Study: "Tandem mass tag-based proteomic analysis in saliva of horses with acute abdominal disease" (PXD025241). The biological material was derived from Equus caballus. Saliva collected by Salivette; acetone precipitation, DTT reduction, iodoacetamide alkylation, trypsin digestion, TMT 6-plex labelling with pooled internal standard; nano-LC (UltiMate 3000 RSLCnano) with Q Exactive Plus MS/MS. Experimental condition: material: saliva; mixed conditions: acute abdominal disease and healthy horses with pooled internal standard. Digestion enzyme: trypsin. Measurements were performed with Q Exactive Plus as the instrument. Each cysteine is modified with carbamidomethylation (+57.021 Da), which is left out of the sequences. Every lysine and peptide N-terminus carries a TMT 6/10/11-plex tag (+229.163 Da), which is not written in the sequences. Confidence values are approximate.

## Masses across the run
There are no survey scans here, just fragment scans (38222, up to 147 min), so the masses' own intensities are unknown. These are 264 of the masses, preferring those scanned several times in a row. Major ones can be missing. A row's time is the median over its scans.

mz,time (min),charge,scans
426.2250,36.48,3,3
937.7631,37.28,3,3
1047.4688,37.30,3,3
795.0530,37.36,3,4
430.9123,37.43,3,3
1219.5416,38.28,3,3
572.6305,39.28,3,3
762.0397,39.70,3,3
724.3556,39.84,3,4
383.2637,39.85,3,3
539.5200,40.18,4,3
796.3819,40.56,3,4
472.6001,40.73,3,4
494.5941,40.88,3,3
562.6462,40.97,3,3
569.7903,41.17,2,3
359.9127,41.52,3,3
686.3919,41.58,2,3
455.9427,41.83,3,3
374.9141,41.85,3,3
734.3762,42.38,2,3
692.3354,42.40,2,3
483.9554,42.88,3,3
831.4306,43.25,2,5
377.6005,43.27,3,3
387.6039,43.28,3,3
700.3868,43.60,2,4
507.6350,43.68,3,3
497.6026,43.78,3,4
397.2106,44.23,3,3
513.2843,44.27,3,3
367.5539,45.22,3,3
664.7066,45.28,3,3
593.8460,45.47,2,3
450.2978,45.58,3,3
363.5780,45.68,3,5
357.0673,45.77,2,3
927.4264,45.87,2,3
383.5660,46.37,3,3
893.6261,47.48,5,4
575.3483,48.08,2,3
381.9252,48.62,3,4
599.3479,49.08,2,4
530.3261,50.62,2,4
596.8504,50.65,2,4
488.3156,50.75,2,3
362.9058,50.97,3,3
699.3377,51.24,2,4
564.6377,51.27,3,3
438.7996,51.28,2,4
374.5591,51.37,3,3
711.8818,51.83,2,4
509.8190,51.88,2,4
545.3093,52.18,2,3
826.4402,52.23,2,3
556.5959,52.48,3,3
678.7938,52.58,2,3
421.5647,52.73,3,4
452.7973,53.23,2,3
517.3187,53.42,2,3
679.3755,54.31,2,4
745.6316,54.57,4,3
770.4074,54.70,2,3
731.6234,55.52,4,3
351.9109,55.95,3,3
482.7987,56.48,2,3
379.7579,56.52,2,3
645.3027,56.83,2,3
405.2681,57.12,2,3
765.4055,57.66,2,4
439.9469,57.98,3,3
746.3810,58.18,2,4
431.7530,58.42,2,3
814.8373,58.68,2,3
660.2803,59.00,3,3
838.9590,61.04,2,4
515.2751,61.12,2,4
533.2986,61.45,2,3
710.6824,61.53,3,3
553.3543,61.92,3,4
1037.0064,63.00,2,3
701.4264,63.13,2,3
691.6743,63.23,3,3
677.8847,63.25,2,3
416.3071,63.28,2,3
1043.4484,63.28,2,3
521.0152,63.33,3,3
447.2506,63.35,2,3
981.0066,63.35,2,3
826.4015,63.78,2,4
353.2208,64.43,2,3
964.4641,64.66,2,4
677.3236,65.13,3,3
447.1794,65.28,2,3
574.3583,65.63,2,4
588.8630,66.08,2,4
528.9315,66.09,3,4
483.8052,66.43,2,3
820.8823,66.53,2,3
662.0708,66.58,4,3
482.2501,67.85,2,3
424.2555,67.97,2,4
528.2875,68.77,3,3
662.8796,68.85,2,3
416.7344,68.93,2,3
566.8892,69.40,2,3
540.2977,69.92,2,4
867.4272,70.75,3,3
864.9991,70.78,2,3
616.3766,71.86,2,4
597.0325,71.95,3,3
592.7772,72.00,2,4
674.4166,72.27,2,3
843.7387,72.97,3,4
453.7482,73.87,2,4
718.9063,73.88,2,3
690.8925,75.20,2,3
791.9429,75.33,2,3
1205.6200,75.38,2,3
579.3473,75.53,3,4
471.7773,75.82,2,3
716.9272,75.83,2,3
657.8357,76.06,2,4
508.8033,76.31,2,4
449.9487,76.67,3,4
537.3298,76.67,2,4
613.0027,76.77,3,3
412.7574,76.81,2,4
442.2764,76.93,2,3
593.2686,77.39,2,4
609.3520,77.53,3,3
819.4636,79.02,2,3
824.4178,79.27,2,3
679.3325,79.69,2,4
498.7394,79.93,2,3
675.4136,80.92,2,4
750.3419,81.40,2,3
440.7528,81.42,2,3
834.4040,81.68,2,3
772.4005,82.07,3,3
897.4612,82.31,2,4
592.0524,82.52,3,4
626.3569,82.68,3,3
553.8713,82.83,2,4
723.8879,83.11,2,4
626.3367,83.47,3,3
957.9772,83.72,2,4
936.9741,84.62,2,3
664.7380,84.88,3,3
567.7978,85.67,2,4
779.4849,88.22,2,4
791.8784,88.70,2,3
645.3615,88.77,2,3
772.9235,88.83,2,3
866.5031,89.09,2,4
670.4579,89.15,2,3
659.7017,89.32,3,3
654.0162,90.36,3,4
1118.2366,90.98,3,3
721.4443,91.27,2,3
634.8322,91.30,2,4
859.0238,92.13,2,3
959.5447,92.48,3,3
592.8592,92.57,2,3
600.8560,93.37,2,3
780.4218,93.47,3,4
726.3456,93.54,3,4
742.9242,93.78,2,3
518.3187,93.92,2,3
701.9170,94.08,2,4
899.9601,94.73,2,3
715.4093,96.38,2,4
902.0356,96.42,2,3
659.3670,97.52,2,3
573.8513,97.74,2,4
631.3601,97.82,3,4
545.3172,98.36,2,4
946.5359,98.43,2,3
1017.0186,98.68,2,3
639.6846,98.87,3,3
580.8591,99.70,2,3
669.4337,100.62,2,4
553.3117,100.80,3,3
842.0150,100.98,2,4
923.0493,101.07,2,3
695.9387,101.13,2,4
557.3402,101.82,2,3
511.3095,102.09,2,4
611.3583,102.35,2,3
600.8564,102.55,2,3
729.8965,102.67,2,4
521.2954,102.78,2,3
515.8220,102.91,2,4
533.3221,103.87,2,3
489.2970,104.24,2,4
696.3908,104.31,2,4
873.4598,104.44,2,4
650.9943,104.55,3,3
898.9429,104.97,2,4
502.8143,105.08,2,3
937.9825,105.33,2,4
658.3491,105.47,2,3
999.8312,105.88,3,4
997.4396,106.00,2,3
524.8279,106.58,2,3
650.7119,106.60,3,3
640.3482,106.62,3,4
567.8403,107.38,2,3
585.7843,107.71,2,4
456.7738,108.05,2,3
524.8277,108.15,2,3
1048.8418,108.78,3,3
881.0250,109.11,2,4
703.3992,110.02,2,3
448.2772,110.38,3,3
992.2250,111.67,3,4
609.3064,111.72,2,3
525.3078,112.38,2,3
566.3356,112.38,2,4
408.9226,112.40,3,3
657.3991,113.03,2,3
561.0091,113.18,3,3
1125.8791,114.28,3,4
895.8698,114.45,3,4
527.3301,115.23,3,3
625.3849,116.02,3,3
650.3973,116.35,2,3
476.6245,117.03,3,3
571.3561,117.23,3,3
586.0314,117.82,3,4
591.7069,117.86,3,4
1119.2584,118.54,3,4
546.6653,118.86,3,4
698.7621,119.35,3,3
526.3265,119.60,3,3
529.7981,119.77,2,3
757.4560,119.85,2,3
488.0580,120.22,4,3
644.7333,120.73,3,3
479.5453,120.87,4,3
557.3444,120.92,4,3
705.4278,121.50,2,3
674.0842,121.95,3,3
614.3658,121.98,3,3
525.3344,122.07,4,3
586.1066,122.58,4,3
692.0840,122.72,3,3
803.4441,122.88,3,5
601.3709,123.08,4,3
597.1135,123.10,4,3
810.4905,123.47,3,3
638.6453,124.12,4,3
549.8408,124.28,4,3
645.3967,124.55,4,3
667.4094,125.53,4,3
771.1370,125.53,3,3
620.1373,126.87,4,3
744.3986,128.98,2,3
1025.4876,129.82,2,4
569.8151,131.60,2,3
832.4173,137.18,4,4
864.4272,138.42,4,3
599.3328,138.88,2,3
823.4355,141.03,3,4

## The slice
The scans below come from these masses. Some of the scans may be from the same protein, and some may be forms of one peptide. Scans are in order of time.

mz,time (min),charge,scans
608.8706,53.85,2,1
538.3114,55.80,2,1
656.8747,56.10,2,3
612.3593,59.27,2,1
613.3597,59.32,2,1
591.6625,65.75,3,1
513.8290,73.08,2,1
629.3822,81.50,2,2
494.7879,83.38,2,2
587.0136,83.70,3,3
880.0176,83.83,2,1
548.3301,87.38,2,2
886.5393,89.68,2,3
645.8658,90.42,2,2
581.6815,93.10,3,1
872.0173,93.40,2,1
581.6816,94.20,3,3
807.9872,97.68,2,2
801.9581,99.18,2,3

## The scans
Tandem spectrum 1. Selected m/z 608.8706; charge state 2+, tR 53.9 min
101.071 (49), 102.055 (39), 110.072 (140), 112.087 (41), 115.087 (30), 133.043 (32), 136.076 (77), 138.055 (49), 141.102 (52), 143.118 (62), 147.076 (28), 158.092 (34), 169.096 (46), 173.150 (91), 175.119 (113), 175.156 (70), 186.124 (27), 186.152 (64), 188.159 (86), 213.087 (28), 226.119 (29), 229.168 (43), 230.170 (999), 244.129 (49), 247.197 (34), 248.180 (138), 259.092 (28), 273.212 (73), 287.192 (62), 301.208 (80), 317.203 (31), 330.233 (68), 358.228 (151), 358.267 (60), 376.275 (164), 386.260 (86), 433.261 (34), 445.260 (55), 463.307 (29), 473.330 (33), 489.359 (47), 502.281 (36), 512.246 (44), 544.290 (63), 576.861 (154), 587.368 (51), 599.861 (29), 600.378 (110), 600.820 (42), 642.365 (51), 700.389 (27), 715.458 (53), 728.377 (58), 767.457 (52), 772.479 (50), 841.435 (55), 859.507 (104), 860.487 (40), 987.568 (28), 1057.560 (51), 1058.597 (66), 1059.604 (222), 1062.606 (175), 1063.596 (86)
Fragment annotation:
Q immonium 101.07
E immonium 102.06
cleaved tag 230.17
a(1) 330.23
b(1) 358.23
y(1)-18 358.27
y(1) 376.28
b(2) 445.26
y(2) 489.36
b(3) 502.28
p-18^2 599.86
y(4) 715.46
b(5) 728.38
y(5) 772.48
y(6) 859.51
Peptide call: QSGPELK (98%)

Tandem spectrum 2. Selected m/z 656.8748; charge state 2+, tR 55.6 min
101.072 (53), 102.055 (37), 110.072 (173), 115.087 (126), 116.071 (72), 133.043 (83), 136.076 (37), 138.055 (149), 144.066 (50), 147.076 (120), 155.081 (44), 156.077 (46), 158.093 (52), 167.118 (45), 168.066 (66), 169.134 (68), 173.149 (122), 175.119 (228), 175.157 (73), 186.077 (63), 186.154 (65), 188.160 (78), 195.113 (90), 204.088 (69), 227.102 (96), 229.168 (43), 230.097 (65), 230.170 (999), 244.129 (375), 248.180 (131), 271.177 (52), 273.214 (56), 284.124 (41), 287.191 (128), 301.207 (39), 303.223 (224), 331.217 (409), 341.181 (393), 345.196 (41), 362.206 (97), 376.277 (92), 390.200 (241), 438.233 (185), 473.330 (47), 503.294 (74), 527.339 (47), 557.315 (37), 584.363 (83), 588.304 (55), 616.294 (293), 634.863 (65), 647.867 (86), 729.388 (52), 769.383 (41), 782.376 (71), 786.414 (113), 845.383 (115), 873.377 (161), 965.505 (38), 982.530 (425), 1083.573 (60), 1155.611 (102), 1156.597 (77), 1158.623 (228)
Fragment annotation:
Q immonium 101.07
E immonium 102.06
y(1)-17 158.09
y(1) 175.12
cleaved tag 230.17
y(2)-17 271.18
internal GPE 284.12
a(1) 303.22
b(1) 331.22
y(4) 503.29
b(3) 527.34
b(4) 584.36
p-18^2 647.87
y(6) 729.39
y(7)-17 769.38
y(7) 786.41
y(9)-17 965.51
y(9) 982.53
Peptide call: TPVGPESQIR (99%)

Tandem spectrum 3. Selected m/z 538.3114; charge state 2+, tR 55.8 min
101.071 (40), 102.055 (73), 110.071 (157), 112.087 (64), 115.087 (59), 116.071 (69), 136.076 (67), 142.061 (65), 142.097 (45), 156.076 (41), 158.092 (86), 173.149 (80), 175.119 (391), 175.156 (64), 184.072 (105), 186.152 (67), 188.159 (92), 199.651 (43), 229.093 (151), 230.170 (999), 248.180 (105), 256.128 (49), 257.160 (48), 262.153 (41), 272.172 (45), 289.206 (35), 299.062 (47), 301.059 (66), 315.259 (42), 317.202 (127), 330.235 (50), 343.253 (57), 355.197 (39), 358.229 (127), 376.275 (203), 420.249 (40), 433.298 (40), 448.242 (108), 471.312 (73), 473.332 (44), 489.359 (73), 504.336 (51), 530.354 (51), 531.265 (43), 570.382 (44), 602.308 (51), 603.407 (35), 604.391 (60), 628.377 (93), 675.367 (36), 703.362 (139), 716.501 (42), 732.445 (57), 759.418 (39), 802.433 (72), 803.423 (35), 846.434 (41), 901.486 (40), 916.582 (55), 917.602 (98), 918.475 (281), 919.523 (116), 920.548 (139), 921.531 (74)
Fragment annotation:
R-17 immonium 112.09
y(1)-17 158.09
y(1) 175.12
cleaved tag 230.17
internal PGT 256.13
y(2)-17 257.16
a(1) 289.21
b(1) 317.20
internal PGTV 355.20
a(2) 420.25
b(2) 448.24
y(6) 628.38
a(5) 675.37
b(5) 703.36
y(7) 759.42
b(6) 802.43
Peptide call: SMPGTVVR (99%)

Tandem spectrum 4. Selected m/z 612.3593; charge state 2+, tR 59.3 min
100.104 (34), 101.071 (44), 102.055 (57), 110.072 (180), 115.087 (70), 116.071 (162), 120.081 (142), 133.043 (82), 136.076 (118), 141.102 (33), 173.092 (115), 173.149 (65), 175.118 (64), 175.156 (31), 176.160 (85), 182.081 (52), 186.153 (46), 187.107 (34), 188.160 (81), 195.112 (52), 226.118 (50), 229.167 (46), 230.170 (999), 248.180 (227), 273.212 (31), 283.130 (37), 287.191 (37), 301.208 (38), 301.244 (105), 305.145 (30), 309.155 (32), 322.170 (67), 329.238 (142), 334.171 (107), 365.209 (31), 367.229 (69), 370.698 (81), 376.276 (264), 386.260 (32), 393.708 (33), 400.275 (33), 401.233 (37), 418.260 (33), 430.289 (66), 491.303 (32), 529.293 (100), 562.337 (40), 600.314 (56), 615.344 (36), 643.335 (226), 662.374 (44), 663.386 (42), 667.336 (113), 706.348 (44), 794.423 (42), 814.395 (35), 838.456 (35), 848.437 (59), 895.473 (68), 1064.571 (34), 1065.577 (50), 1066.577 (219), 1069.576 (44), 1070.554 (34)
Fragment annotation:
cleaved tag 230.17
a(1) 301.24
b(1) 329.24
y(1) 376.28
b(2) 430.29
y(2) 491.30
y(3) 562.34
b(4) 662.37
y(4) 663.39
y(5) 794.42
b(6) 848.44
y(6) 895.47
Peptide call: VTMTADK (99%)

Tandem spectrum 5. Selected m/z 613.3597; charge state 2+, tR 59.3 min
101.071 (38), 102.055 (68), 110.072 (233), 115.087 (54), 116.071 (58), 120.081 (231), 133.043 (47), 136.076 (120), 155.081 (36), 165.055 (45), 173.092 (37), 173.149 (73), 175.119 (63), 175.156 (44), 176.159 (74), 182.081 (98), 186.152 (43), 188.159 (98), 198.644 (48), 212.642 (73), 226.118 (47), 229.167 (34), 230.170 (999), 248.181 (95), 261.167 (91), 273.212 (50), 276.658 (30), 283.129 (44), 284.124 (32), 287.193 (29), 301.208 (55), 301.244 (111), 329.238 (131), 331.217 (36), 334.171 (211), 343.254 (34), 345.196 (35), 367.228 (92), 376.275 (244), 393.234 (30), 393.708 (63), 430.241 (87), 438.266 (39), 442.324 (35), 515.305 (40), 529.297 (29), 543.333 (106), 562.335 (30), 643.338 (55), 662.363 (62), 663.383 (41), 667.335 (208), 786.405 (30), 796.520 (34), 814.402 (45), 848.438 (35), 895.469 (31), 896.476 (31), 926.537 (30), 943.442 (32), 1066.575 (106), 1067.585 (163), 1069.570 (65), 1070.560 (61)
Fragment annotation:
cleaved tag 230.17
a(1) 301.24
b(1) 329.24
y(1) 376.28
y(3) 562.34
b(4) 662.36
y(4) 663.38
b(6) 848.44
y(6) 895.47
y(6) iso1 896.48
Peptide call: VTMTADK isolated at M+2 (50%); or anything else (50%)

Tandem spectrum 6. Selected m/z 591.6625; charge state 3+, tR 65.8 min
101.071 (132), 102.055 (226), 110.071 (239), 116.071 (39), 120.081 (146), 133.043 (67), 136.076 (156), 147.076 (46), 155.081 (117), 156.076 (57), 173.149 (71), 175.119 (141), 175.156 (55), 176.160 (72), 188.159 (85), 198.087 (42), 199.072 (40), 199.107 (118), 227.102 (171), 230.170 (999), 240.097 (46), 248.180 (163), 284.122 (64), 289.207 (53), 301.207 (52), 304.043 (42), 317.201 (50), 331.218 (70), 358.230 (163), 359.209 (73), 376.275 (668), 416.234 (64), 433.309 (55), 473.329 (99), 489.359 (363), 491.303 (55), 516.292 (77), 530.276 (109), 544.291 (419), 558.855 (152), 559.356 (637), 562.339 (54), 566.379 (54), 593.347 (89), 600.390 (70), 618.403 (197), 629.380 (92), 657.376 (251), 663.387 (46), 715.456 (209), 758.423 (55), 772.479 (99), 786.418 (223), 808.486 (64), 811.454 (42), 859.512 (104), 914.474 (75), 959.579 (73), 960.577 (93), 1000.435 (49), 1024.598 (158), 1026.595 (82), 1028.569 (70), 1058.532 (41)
Against scan 1, this peptide measures about 556.24 Da heavier. Shared peaks include that scan's y(1), y(2), y(4), y(5) and y(6). Moved by the same mass: that scan's b(1) to 914.47 (b(6) here), b(3) to 1058.53 (b(8) here).
Fragment annotation:
Q immonium 101.07
E immonium 102.06
cleaved tag 230.17
internal GPE 284.12
a(1) 331.22
y(4)^2 358.23
b(1) 359.21
y(1) 376.28
b(2) 416.23
y(2) 489.36
a(3) 516.29
b(3) 544.29
y(3)-18 600.39
y(3) 618.40
a(4) 629.38
b(4) 657.38
y(4) 715.46
a(5) 758.42
y(5) 772.48
b(5) 786.42
y(6) 859.51
b(6) 914.47
b(8) 1058.53
Peptide call: EGQLEQSGPELK (99%)

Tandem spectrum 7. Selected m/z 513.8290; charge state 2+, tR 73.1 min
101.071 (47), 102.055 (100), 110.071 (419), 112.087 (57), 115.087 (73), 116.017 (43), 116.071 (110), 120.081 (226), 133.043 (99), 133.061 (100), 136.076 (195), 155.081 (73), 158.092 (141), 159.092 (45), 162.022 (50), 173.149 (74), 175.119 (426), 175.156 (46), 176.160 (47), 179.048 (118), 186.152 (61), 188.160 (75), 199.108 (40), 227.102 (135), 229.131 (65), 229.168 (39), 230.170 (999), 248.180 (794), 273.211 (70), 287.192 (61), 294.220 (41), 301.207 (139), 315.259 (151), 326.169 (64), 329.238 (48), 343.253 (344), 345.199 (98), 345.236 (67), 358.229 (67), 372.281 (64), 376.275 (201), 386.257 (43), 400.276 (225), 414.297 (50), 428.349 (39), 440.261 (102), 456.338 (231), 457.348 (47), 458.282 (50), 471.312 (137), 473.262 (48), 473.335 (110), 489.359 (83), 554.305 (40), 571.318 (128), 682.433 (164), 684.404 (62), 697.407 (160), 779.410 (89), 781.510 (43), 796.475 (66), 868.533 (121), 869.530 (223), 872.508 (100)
Fragment annotation:
E immonium 102.06
R-17 immonium 112.09
y(1)-17 158.09
y(1) 175.12
y(2)-17 229.13
cleaved tag 230.17
a(1) 315.26
internal PEV 326.17
b(1) 343.25
b(2) 456.34
y(5) 571.32
b(4) 682.43
y(6) 684.40
Peptide call: LIPEVAR (98%)

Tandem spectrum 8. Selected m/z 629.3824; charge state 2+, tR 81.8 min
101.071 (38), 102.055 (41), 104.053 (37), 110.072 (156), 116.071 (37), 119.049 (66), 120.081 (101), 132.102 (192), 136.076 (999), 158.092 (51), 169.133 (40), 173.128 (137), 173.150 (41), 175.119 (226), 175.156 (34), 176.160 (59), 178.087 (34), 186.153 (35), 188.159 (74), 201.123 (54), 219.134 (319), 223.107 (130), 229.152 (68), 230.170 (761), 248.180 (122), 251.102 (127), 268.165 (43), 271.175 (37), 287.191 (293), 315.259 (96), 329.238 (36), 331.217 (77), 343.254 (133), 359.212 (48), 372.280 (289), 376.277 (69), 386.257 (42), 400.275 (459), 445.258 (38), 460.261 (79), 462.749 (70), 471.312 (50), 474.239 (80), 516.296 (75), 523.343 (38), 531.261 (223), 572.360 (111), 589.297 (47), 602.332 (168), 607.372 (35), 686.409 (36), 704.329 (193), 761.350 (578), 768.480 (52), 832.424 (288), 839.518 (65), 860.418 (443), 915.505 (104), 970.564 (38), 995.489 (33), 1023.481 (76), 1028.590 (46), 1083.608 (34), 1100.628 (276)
Fragment annotation:
M immonium 104.05
y(1)-17 158.09
y(1) 175.12
cleaved tag 230.17
internal PVA 268.17
y(2)-17 271.18
a(1) 315.26
b(1) 343.25
a(2) 372.28
b(2) 400.28
b(3) 471.31
b(4) 572.36
b(6) 768.48
b(7) 839.52
y(9) 915.51
b(8) 970.56
Peptide call: LGATPVAMLR (99%)

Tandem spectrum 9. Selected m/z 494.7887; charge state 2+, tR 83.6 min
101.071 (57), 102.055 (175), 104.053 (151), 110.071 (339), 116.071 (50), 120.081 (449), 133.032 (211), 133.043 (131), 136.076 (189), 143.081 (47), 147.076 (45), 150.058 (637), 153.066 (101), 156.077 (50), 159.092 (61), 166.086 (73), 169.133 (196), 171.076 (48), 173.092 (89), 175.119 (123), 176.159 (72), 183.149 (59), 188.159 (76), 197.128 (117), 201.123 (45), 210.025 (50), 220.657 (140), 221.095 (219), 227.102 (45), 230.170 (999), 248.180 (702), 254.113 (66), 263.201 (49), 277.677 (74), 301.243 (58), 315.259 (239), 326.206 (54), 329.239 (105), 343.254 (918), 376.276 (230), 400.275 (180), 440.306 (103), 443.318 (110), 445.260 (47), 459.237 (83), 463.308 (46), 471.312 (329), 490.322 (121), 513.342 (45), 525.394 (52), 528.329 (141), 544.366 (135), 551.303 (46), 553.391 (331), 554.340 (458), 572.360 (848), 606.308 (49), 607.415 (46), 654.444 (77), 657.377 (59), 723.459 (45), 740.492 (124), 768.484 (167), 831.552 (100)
Compared with scan 8, the neutral mass is about 269.19 Da lighter. Recurring here: scan 8's b(1), b(2), b(3), b(4) and b(6).
Fragment annotation:
M immonium 104.05
y(1) 150.06
y(2) 221.10
cleaved tag 230.17
a(1) 315.26
b(1) 343.25
b(2) 400.28
a(3) 443.32
b(3) 471.31
a(4) 544.37
b(4) 572.36
b(6) 768.48
Peptide call: LGATPVAM (98%)

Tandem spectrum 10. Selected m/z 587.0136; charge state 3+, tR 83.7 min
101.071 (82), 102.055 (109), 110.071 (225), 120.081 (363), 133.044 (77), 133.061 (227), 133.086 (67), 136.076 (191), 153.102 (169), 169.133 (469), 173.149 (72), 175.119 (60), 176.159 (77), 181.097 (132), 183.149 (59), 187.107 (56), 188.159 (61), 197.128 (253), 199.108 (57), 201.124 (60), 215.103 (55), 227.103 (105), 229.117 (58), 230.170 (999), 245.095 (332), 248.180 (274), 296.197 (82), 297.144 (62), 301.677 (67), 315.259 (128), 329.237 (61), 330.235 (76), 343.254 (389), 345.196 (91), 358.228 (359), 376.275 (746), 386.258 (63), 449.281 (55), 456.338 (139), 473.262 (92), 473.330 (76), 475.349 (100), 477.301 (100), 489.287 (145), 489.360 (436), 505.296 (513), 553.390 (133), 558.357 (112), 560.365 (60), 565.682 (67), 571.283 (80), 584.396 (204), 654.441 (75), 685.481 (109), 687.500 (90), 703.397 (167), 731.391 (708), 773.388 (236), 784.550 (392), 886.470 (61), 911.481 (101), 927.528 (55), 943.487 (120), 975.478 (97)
Fragment annotation:
Q immonium 101.07
E immonium 102.06
F immonium 120.08
cleaved tag 230.17
internal PVV 296.20
a(1) 330.24
b(1) 358.23
y(1) 376.28
a(2) 477.30
y(2) 489.36
b(2) 505.30
p-64^3 565.68
y(4) 687.50
a(4) 703.40
b(4) 731.39
y(5) 784.55
b(6)-64 911.48
b(6) 975.48
Peptide call: QFPEPM[Oxidation]PVVLK (95%)

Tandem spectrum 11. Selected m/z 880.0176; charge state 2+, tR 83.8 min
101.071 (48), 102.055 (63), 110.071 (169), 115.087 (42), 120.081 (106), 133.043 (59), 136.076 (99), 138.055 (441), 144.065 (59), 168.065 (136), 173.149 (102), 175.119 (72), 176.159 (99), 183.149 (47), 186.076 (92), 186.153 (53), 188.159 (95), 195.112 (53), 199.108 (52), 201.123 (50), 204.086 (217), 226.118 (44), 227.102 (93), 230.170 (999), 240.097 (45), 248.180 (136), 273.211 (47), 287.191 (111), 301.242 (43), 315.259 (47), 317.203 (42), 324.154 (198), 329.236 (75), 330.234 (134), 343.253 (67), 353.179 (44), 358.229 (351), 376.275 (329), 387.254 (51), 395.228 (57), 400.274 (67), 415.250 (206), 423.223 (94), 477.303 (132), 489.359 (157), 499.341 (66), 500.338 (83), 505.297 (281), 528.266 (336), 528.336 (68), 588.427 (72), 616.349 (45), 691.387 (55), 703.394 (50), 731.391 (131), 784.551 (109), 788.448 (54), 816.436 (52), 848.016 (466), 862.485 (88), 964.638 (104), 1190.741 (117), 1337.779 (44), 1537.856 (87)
Same neutral mass as scan 10, at another charge and at about the same time. Recurring here: that scan's b(1), b(2), b(4), y(1), y(2) and y(5).
Fragment annotation:
Q immonium 101.07
E immonium 102.06
F immonium 120.08
cleaved tag 230.17
internal PEP 324.15
a(1) 330.23
b(1) 358.23
y(1) 376.28
a(2) 477.30
y(2) 489.36
b(2) 505.30
y(3) 588.43
a(4) 703.39
b(4) 731.39
y(5) 784.55
p-64^2 848.02
y(7)-64 964.64
y(9)-64 1190.74
Peptide call: QFPEPM[Oxidation]PVVLK (98%)

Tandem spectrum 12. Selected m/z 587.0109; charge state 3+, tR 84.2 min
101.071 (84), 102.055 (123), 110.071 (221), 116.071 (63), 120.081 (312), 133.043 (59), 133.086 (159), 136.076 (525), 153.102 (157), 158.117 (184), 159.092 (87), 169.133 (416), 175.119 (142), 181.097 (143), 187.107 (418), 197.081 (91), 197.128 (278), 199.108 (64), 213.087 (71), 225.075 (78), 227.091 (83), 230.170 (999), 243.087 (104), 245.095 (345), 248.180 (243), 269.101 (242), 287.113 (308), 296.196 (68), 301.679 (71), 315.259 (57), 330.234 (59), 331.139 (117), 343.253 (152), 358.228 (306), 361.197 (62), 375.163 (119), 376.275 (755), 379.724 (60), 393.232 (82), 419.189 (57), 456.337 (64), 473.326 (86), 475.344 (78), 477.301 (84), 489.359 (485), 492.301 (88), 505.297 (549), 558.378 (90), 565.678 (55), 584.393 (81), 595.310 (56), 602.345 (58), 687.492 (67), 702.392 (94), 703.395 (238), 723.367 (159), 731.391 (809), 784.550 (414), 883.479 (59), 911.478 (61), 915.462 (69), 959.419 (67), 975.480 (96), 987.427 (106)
The same precursor as scan 10. Shared peaks include scan 10's b(1), b(2), b(4), b(6), y(1), y(2), y(4) and y(5).
Fragment annotation:
Q immonium 101.07
E immonium 102.06
F immonium 120.08
cleaved tag 230.17
internal PVV 296.20
a(1) 330.23
b(1) 358.23
y(1) 376.28
a(2) 477.30
y(2) 489.36
b(2) 505.30
p-64^3 565.68
b(3) 602.35
y(4) 687.49
a(4) 703.40
b(4) 731.39
y(5) 784.55
b(6)-64 911.48
b(6) 975.48
Peptide call: QFPEPM[Oxidation]PVVLK (95%)

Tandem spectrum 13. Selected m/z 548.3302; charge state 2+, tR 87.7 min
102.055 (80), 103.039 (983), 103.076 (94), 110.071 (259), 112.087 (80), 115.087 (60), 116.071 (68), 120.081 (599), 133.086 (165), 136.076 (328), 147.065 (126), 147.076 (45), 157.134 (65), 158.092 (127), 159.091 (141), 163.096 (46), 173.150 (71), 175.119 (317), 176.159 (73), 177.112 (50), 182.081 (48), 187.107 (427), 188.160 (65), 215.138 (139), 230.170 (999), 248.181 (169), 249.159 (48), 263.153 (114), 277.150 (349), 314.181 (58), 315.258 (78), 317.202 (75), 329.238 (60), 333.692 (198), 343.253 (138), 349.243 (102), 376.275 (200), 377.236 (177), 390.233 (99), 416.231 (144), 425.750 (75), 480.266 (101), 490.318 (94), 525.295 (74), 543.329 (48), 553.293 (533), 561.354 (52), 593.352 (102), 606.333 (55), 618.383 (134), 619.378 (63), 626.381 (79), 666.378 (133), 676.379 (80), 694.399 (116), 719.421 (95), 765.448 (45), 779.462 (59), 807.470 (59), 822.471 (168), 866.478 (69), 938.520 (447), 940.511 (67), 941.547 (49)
Fragment annotation:
R-17 immonium 112.09
F immonium 120.08
y(1)-17 158.09
y(1) 175.12
cleaved tag 230.17
y(3)-17 314.18
a(1) 349.24
b(1) 377.24
b(2) 490.32
b(3) 561.35
y(6) 606.33
b(4) 618.38
y(7) 719.42
b(5) 765.45
b(6) 822.47
Peptide call: FIAGFGVR (99%)

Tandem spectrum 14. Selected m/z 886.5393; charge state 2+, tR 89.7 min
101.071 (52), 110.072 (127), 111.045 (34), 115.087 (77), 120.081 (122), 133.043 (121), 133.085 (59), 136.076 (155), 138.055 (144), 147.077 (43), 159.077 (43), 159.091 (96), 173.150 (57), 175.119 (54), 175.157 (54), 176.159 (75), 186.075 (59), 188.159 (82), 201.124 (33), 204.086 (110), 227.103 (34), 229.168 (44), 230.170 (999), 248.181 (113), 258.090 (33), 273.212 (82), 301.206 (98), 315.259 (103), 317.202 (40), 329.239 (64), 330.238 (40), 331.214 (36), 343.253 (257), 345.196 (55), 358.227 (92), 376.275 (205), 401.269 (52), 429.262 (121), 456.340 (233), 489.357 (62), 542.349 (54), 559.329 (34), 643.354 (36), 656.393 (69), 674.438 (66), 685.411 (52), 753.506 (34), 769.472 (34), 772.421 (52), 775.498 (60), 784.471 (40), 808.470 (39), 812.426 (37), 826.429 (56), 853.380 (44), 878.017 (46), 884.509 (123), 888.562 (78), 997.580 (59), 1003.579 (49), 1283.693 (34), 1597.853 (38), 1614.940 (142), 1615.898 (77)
Fragment annotation:
Q immonium 101.07
cleaved tag 230.17
a(1) 273.21
b(1) 301.21
a(2) 330.24
b(2) 358.23
y(1) 376.28
a(3) 401.27
b(3) 429.26
y(2) 489.36
b(4) 542.35
b(5) 656.39
y(4) 674.44
b(6) 769.47
y(5) 775.50
p-17^2 878.02
b(7) 884.51
y(6) 888.56
b(8) 997.58
y(7) 1003.58
b(11) 1283.69
Peptide call: AGALNLDITGQLK (99%)

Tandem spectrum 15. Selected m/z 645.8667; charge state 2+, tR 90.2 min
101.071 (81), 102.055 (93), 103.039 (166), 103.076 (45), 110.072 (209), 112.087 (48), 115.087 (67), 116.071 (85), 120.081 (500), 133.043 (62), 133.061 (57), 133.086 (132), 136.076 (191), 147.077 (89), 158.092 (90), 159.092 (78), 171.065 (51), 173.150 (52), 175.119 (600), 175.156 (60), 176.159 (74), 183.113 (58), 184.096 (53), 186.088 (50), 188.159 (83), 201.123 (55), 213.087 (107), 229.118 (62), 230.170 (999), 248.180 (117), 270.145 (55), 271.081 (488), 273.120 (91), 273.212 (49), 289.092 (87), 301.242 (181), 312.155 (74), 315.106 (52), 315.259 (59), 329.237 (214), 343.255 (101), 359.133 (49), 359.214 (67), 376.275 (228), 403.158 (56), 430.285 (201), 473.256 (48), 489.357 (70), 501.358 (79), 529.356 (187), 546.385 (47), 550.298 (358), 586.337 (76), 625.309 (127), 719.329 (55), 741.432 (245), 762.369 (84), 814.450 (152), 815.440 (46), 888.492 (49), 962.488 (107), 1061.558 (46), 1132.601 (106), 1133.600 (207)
Fragment annotation:
R-17 immonium 112.09
F immonium 120.08
y(1)-17 158.09
y(1) 175.12
cleaved tag 230.17
y(2)-17 273.12
a(1) 301.24
internal VPD 312.16
b(1) 329.24
b(2) 430.29
a(3) 501.36
b(3) 529.36
y(4) 550.30
b(5) 741.43
y(6) 762.37
b(6) 888.49
y(8) 962.49
Peptide call: VTVPDFLDR (98%)

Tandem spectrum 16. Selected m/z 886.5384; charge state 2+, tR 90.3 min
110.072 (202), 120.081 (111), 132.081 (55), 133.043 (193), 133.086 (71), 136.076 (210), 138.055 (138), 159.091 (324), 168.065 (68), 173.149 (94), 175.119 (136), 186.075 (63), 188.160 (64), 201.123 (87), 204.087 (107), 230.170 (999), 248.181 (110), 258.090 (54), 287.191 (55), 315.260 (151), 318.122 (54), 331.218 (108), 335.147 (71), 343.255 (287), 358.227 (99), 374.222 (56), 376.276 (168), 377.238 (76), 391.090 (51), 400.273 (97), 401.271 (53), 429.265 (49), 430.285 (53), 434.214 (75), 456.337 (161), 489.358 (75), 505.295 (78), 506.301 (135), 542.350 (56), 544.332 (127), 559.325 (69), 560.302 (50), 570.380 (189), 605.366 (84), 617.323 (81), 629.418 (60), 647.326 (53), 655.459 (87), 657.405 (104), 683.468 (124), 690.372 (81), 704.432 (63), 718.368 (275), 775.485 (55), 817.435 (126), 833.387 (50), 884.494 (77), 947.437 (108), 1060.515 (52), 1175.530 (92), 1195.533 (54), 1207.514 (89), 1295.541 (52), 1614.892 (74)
The same precursor as scan 14. The peaks in common include that scan's b(2), b(3), b(4), b(7), y(1), y(2) and y(5).
Fragment annotation:
cleaved tag 230.17
b(2) 358.23
y(1) 376.28
a(3) 401.27
b(3) 429.27
y(2) 489.36
b(4) 542.35
y(4)-17 657.41
y(5) 775.49
b(7) 884.49
Peptide call: AGALNLDITGQLK (90%)

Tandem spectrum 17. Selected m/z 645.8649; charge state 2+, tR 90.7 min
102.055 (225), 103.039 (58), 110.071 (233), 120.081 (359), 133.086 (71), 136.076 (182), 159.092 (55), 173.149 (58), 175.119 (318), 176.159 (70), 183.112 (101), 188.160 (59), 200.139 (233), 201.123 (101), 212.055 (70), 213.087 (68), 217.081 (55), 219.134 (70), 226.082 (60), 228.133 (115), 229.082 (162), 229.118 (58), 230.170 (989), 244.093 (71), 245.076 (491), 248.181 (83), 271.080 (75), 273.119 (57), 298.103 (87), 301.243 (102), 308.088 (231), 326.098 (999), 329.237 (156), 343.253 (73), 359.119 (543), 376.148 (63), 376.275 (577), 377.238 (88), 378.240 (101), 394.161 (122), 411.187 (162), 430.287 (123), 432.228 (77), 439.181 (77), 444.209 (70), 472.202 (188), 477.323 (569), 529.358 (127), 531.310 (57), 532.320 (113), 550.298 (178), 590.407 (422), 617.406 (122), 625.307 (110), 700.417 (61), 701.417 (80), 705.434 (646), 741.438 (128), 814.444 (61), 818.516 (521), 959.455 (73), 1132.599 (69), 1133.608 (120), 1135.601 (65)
Same precursor as scan 15. Recurring here: scan 15's b(1), b(2), b(3), b(5), y(1) and y(4).
Fragment annotation:
F immonium 120.08
y(1) 175.12
cleaved tag 230.17
y(2)-17 273.12
a(1) 301.24
b(1) 329.24
b(2) 430.29
b(3) 529.36
y(4) 550.30
b(5) 741.44
Peptide call: VTVPDFLDR (65%); or anything else (35%)

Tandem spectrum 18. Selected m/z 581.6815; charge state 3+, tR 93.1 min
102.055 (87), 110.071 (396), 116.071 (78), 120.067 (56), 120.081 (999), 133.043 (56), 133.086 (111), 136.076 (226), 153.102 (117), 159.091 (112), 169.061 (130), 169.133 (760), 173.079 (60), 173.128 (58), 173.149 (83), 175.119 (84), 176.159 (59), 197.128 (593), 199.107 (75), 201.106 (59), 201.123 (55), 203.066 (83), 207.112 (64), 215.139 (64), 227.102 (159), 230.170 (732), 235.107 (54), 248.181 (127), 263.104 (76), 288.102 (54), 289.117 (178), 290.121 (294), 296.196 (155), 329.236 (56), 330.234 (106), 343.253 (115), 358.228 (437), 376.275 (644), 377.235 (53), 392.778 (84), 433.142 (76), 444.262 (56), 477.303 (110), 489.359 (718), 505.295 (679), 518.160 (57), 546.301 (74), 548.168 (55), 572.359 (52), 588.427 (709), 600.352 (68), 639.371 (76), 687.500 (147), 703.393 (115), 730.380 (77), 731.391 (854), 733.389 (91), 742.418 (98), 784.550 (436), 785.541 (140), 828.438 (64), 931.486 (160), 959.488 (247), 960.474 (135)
Compared with scan 12, the neutral mass is about 15.99 Da lighter. Shared peaks include that scan's b(1), b(2), b(4), y(1), y(2), y(4) and y(5). Shifted by that mass: that scan's b(6) to 959.49.
Fragment annotation:
E immonium 102.06
F immonium 120.08
internal PV-28 169.13
internal PV 197.13
internal PE-28 199.11
internal PE 227.10
cleaved tag 230.17
internal PVV 296.20
a(1) 330.23
b(1) 358.23
y(1) 376.28
y(5)^2 392.78
a(2) 477.30
y(2) 489.36
b(2) 505.30
y(3) 588.43
y(4) 687.50
a(4) 703.39
b(4) 731.39
y(5) 784.55
b(5) 828.44
a(6) 931.49
b(6) 959.49
Peptide call: QFPEPMPVVLK (99%)

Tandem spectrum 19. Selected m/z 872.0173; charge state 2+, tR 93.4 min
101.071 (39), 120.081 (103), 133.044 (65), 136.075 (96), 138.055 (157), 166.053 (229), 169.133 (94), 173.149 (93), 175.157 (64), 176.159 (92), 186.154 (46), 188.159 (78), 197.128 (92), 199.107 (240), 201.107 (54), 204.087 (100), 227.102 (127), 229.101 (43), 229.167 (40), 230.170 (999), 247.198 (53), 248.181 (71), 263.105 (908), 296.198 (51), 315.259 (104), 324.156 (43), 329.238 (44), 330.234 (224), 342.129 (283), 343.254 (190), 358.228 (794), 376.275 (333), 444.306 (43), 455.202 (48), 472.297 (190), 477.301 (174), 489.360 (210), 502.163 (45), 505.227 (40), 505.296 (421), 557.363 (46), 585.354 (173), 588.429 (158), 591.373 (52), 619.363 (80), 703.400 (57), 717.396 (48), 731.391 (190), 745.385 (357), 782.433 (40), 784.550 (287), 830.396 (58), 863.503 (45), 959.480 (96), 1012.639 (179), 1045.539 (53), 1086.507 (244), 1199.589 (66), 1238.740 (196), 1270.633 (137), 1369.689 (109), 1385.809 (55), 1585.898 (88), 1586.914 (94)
The same neutral mass as scan 18, at another charge and at about the same time. Recurring here: scan 18's b(1), b(2), b(4), b(6), y(1), y(2), y(3) and y(5).
Fragment annotation:
Q immonium 101.07
F immonium 120.08
cleaved tag 230.17
internal PVV 296.20
internal PEP 324.16
a(1) 330.23
b(1) 358.23
y(1) 376.28
a(2) 477.30
y(2) 489.36
b(2) 505.30
y(3) 588.43
a(4) 703.40
b(4) 731.39
y(5) 784.55
p-17^2 863.50
b(6) 959.48
y(7) 1012.64
y(9) 1238.74
y(10) 1385.81
Peptide call: QFPEPMPVVLK (99%)

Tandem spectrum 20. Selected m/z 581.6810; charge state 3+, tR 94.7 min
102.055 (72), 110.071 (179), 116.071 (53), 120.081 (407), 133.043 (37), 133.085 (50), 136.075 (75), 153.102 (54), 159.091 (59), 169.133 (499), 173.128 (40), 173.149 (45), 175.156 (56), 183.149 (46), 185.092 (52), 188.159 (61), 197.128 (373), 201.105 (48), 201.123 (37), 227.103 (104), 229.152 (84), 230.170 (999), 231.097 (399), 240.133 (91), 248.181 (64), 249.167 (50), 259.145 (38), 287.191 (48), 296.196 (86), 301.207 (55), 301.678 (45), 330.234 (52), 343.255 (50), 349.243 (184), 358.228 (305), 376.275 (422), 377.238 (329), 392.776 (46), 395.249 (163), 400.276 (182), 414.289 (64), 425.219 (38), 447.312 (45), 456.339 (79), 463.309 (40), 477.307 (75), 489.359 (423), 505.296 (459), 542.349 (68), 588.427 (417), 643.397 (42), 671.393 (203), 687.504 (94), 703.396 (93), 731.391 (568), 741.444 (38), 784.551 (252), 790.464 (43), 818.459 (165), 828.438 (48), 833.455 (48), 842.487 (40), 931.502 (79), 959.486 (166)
The same neutral mass as scan 19, at another charge. Recurring here: that scan's b(1), b(2), b(4), b(6), y(1), y(2), y(3) and y(5).
Fragment annotation:
E immonium 102.06
F immonium 120.08
cleaved tag 230.17
internal PVV 296.20
a(1) 330.23
b(1) 358.23
y(1) 376.28
y(5)^2 392.78
internal PMPV 425.22
y(2) 489.36
b(2) 505.30
y(3) 588.43
a(4) 703.40
b(4) 731.39
y(5) 784.55
b(5) 828.44
b(6) 959.49
Peptide call: QFPEPMPVVLK (99%)

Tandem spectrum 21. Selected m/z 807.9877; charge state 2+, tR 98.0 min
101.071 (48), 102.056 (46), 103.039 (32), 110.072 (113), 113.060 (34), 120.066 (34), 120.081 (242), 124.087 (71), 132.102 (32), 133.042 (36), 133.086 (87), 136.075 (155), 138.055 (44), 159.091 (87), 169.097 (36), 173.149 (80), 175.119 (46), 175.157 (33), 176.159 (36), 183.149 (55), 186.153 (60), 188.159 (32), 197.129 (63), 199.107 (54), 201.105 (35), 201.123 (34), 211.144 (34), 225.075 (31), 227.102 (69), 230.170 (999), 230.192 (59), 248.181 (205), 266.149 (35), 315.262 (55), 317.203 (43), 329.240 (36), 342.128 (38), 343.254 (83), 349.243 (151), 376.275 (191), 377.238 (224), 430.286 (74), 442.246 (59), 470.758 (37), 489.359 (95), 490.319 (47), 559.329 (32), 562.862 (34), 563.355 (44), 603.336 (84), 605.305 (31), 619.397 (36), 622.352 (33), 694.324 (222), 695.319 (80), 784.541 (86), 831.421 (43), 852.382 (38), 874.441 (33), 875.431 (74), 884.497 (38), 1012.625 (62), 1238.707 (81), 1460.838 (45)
Against scan 19, the neutral mass is about 128.06 Da lighter. Recurring here: scan 19's y(1), y(2), y(5) and y(7). Shifted by that mass: that scan's b(2) to 377.24 (b(1) here), b(4) to 603.34 (b(3) here), b(6) to 831.42 (b(5) here).
Fragment annotation:
E immonium 102.06
F immonium 120.08
cleaved tag 230.17
a(1) 349.24
y(1) 376.28
b(1) 377.24
y(2) 489.36
b(3) 603.34
y(5) 784.54
b(5) 831.42
y(7) 1012.63
Peptide call: FPEPMPVVLK (98%)

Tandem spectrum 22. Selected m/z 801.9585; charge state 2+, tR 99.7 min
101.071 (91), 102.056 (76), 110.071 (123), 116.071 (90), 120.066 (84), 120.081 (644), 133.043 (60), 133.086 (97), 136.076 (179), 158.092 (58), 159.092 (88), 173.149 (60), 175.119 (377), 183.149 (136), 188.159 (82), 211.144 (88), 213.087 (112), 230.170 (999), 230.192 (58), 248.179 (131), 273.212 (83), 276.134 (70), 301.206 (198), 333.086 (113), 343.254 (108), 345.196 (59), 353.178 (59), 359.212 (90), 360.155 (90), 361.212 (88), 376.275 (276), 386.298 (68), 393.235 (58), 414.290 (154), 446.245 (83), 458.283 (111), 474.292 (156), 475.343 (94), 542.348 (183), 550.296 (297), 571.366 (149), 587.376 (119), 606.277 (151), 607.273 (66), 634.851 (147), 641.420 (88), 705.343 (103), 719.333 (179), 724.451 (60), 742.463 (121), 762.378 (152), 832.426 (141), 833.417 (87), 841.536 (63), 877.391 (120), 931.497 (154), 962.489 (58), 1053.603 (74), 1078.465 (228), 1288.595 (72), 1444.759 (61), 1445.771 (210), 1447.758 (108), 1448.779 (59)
Compared with scan 15, this peptide measures about 312.18 Da heavier. The peaks in common include scan 15's y(1), y(4), y(6) and y(8). Moved by the same mass: that scan's b(1) to 641.42 (b(4) here), b(2) to 742.46 (b(5) here), b(3) to 841.54 (b(6) here), b(5) to 1053.60 (b(8) here).
Fragment annotation:
Q immonium 101.07
F immonium 120.08
y(1)-17 158.09
y(1) 175.12
cleaved tag 230.17
a(1) 273.21
b(1) 301.21
internal PDF 360.16
a(2) 386.30
b(2) 414.29
b(3) 542.35
y(4) 550.30
b(4) 641.42
b(5)-18 724.45
b(5) 742.46
y(6) 762.38
b(6) 841.54
y(8) 962.49
b(8) 1053.60
Peptide call: ALQVTVPDFLDR (99%)

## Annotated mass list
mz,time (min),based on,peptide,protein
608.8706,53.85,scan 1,QSGPELK,Ig-like domain-containing protein (A0A3Q2HIK4)
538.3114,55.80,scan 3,SMPGTVVR,BPIFB2
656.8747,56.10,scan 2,TPVGPESQIR,BPIFB2
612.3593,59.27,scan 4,VTMTADK,Ig-like domain-containing protein (A0A3Q2HIK4)
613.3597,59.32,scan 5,VTMTADK isolated at M+2 (only a guess),"Ig-like domain-containing protein (A0A3Q2HIK4), if the peptide is right"
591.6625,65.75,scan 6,EGQLEQSGPELK,Ig-like domain-containing protein (A0A3Q2HIK4)
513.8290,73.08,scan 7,LIPEVAR,BPIFB2
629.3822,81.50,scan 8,LGATPVAMLR,BPIFB2
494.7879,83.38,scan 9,LGATPVAM,BPIFB2
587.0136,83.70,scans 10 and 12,QFPEPM[Oxidation]PVVLK,BPIFB2
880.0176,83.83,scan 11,QFPEPM[Oxidation]PVVLK,BPIFB2
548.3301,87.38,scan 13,FIAGFGVR,BPIFB2
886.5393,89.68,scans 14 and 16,AGALNLDITGQLK,BPIFB2
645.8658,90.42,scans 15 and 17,VTVPDFLDR,BPIFB2
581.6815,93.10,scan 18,QFPEPMPVVLK,BPIFB2
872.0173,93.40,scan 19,QFPEPMPVVLK,BPIFB2
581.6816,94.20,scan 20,QFPEPMPVVLK,BPIFB2
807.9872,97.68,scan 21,FPEPMPVVLK,BPIFB2
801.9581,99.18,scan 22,ALQVTVPDFLDR,BPIFB2

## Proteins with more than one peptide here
- Scans 1, 4 and 6: 3 peptides of Ig-like domain-containing protein (A0A3Q2HIK4). These scans cover residues 20-31 and 87-93 of its 120 residues. Scan 5 may belong here too.
- Scans 2, 3, 7, 8, 9, 10, 11, 12, 13, 14, 15, 16, 18, 19, 20, 21 and 22: 11 peptides of BPI fold containing family B member 2 (BPIFB2, F6UW76). These scans cover residues 21-28, 48-59, 83-90, 195-204, 274-286, 300-317 and 320-329 of its 458 residues. Scan 17 may belong here too.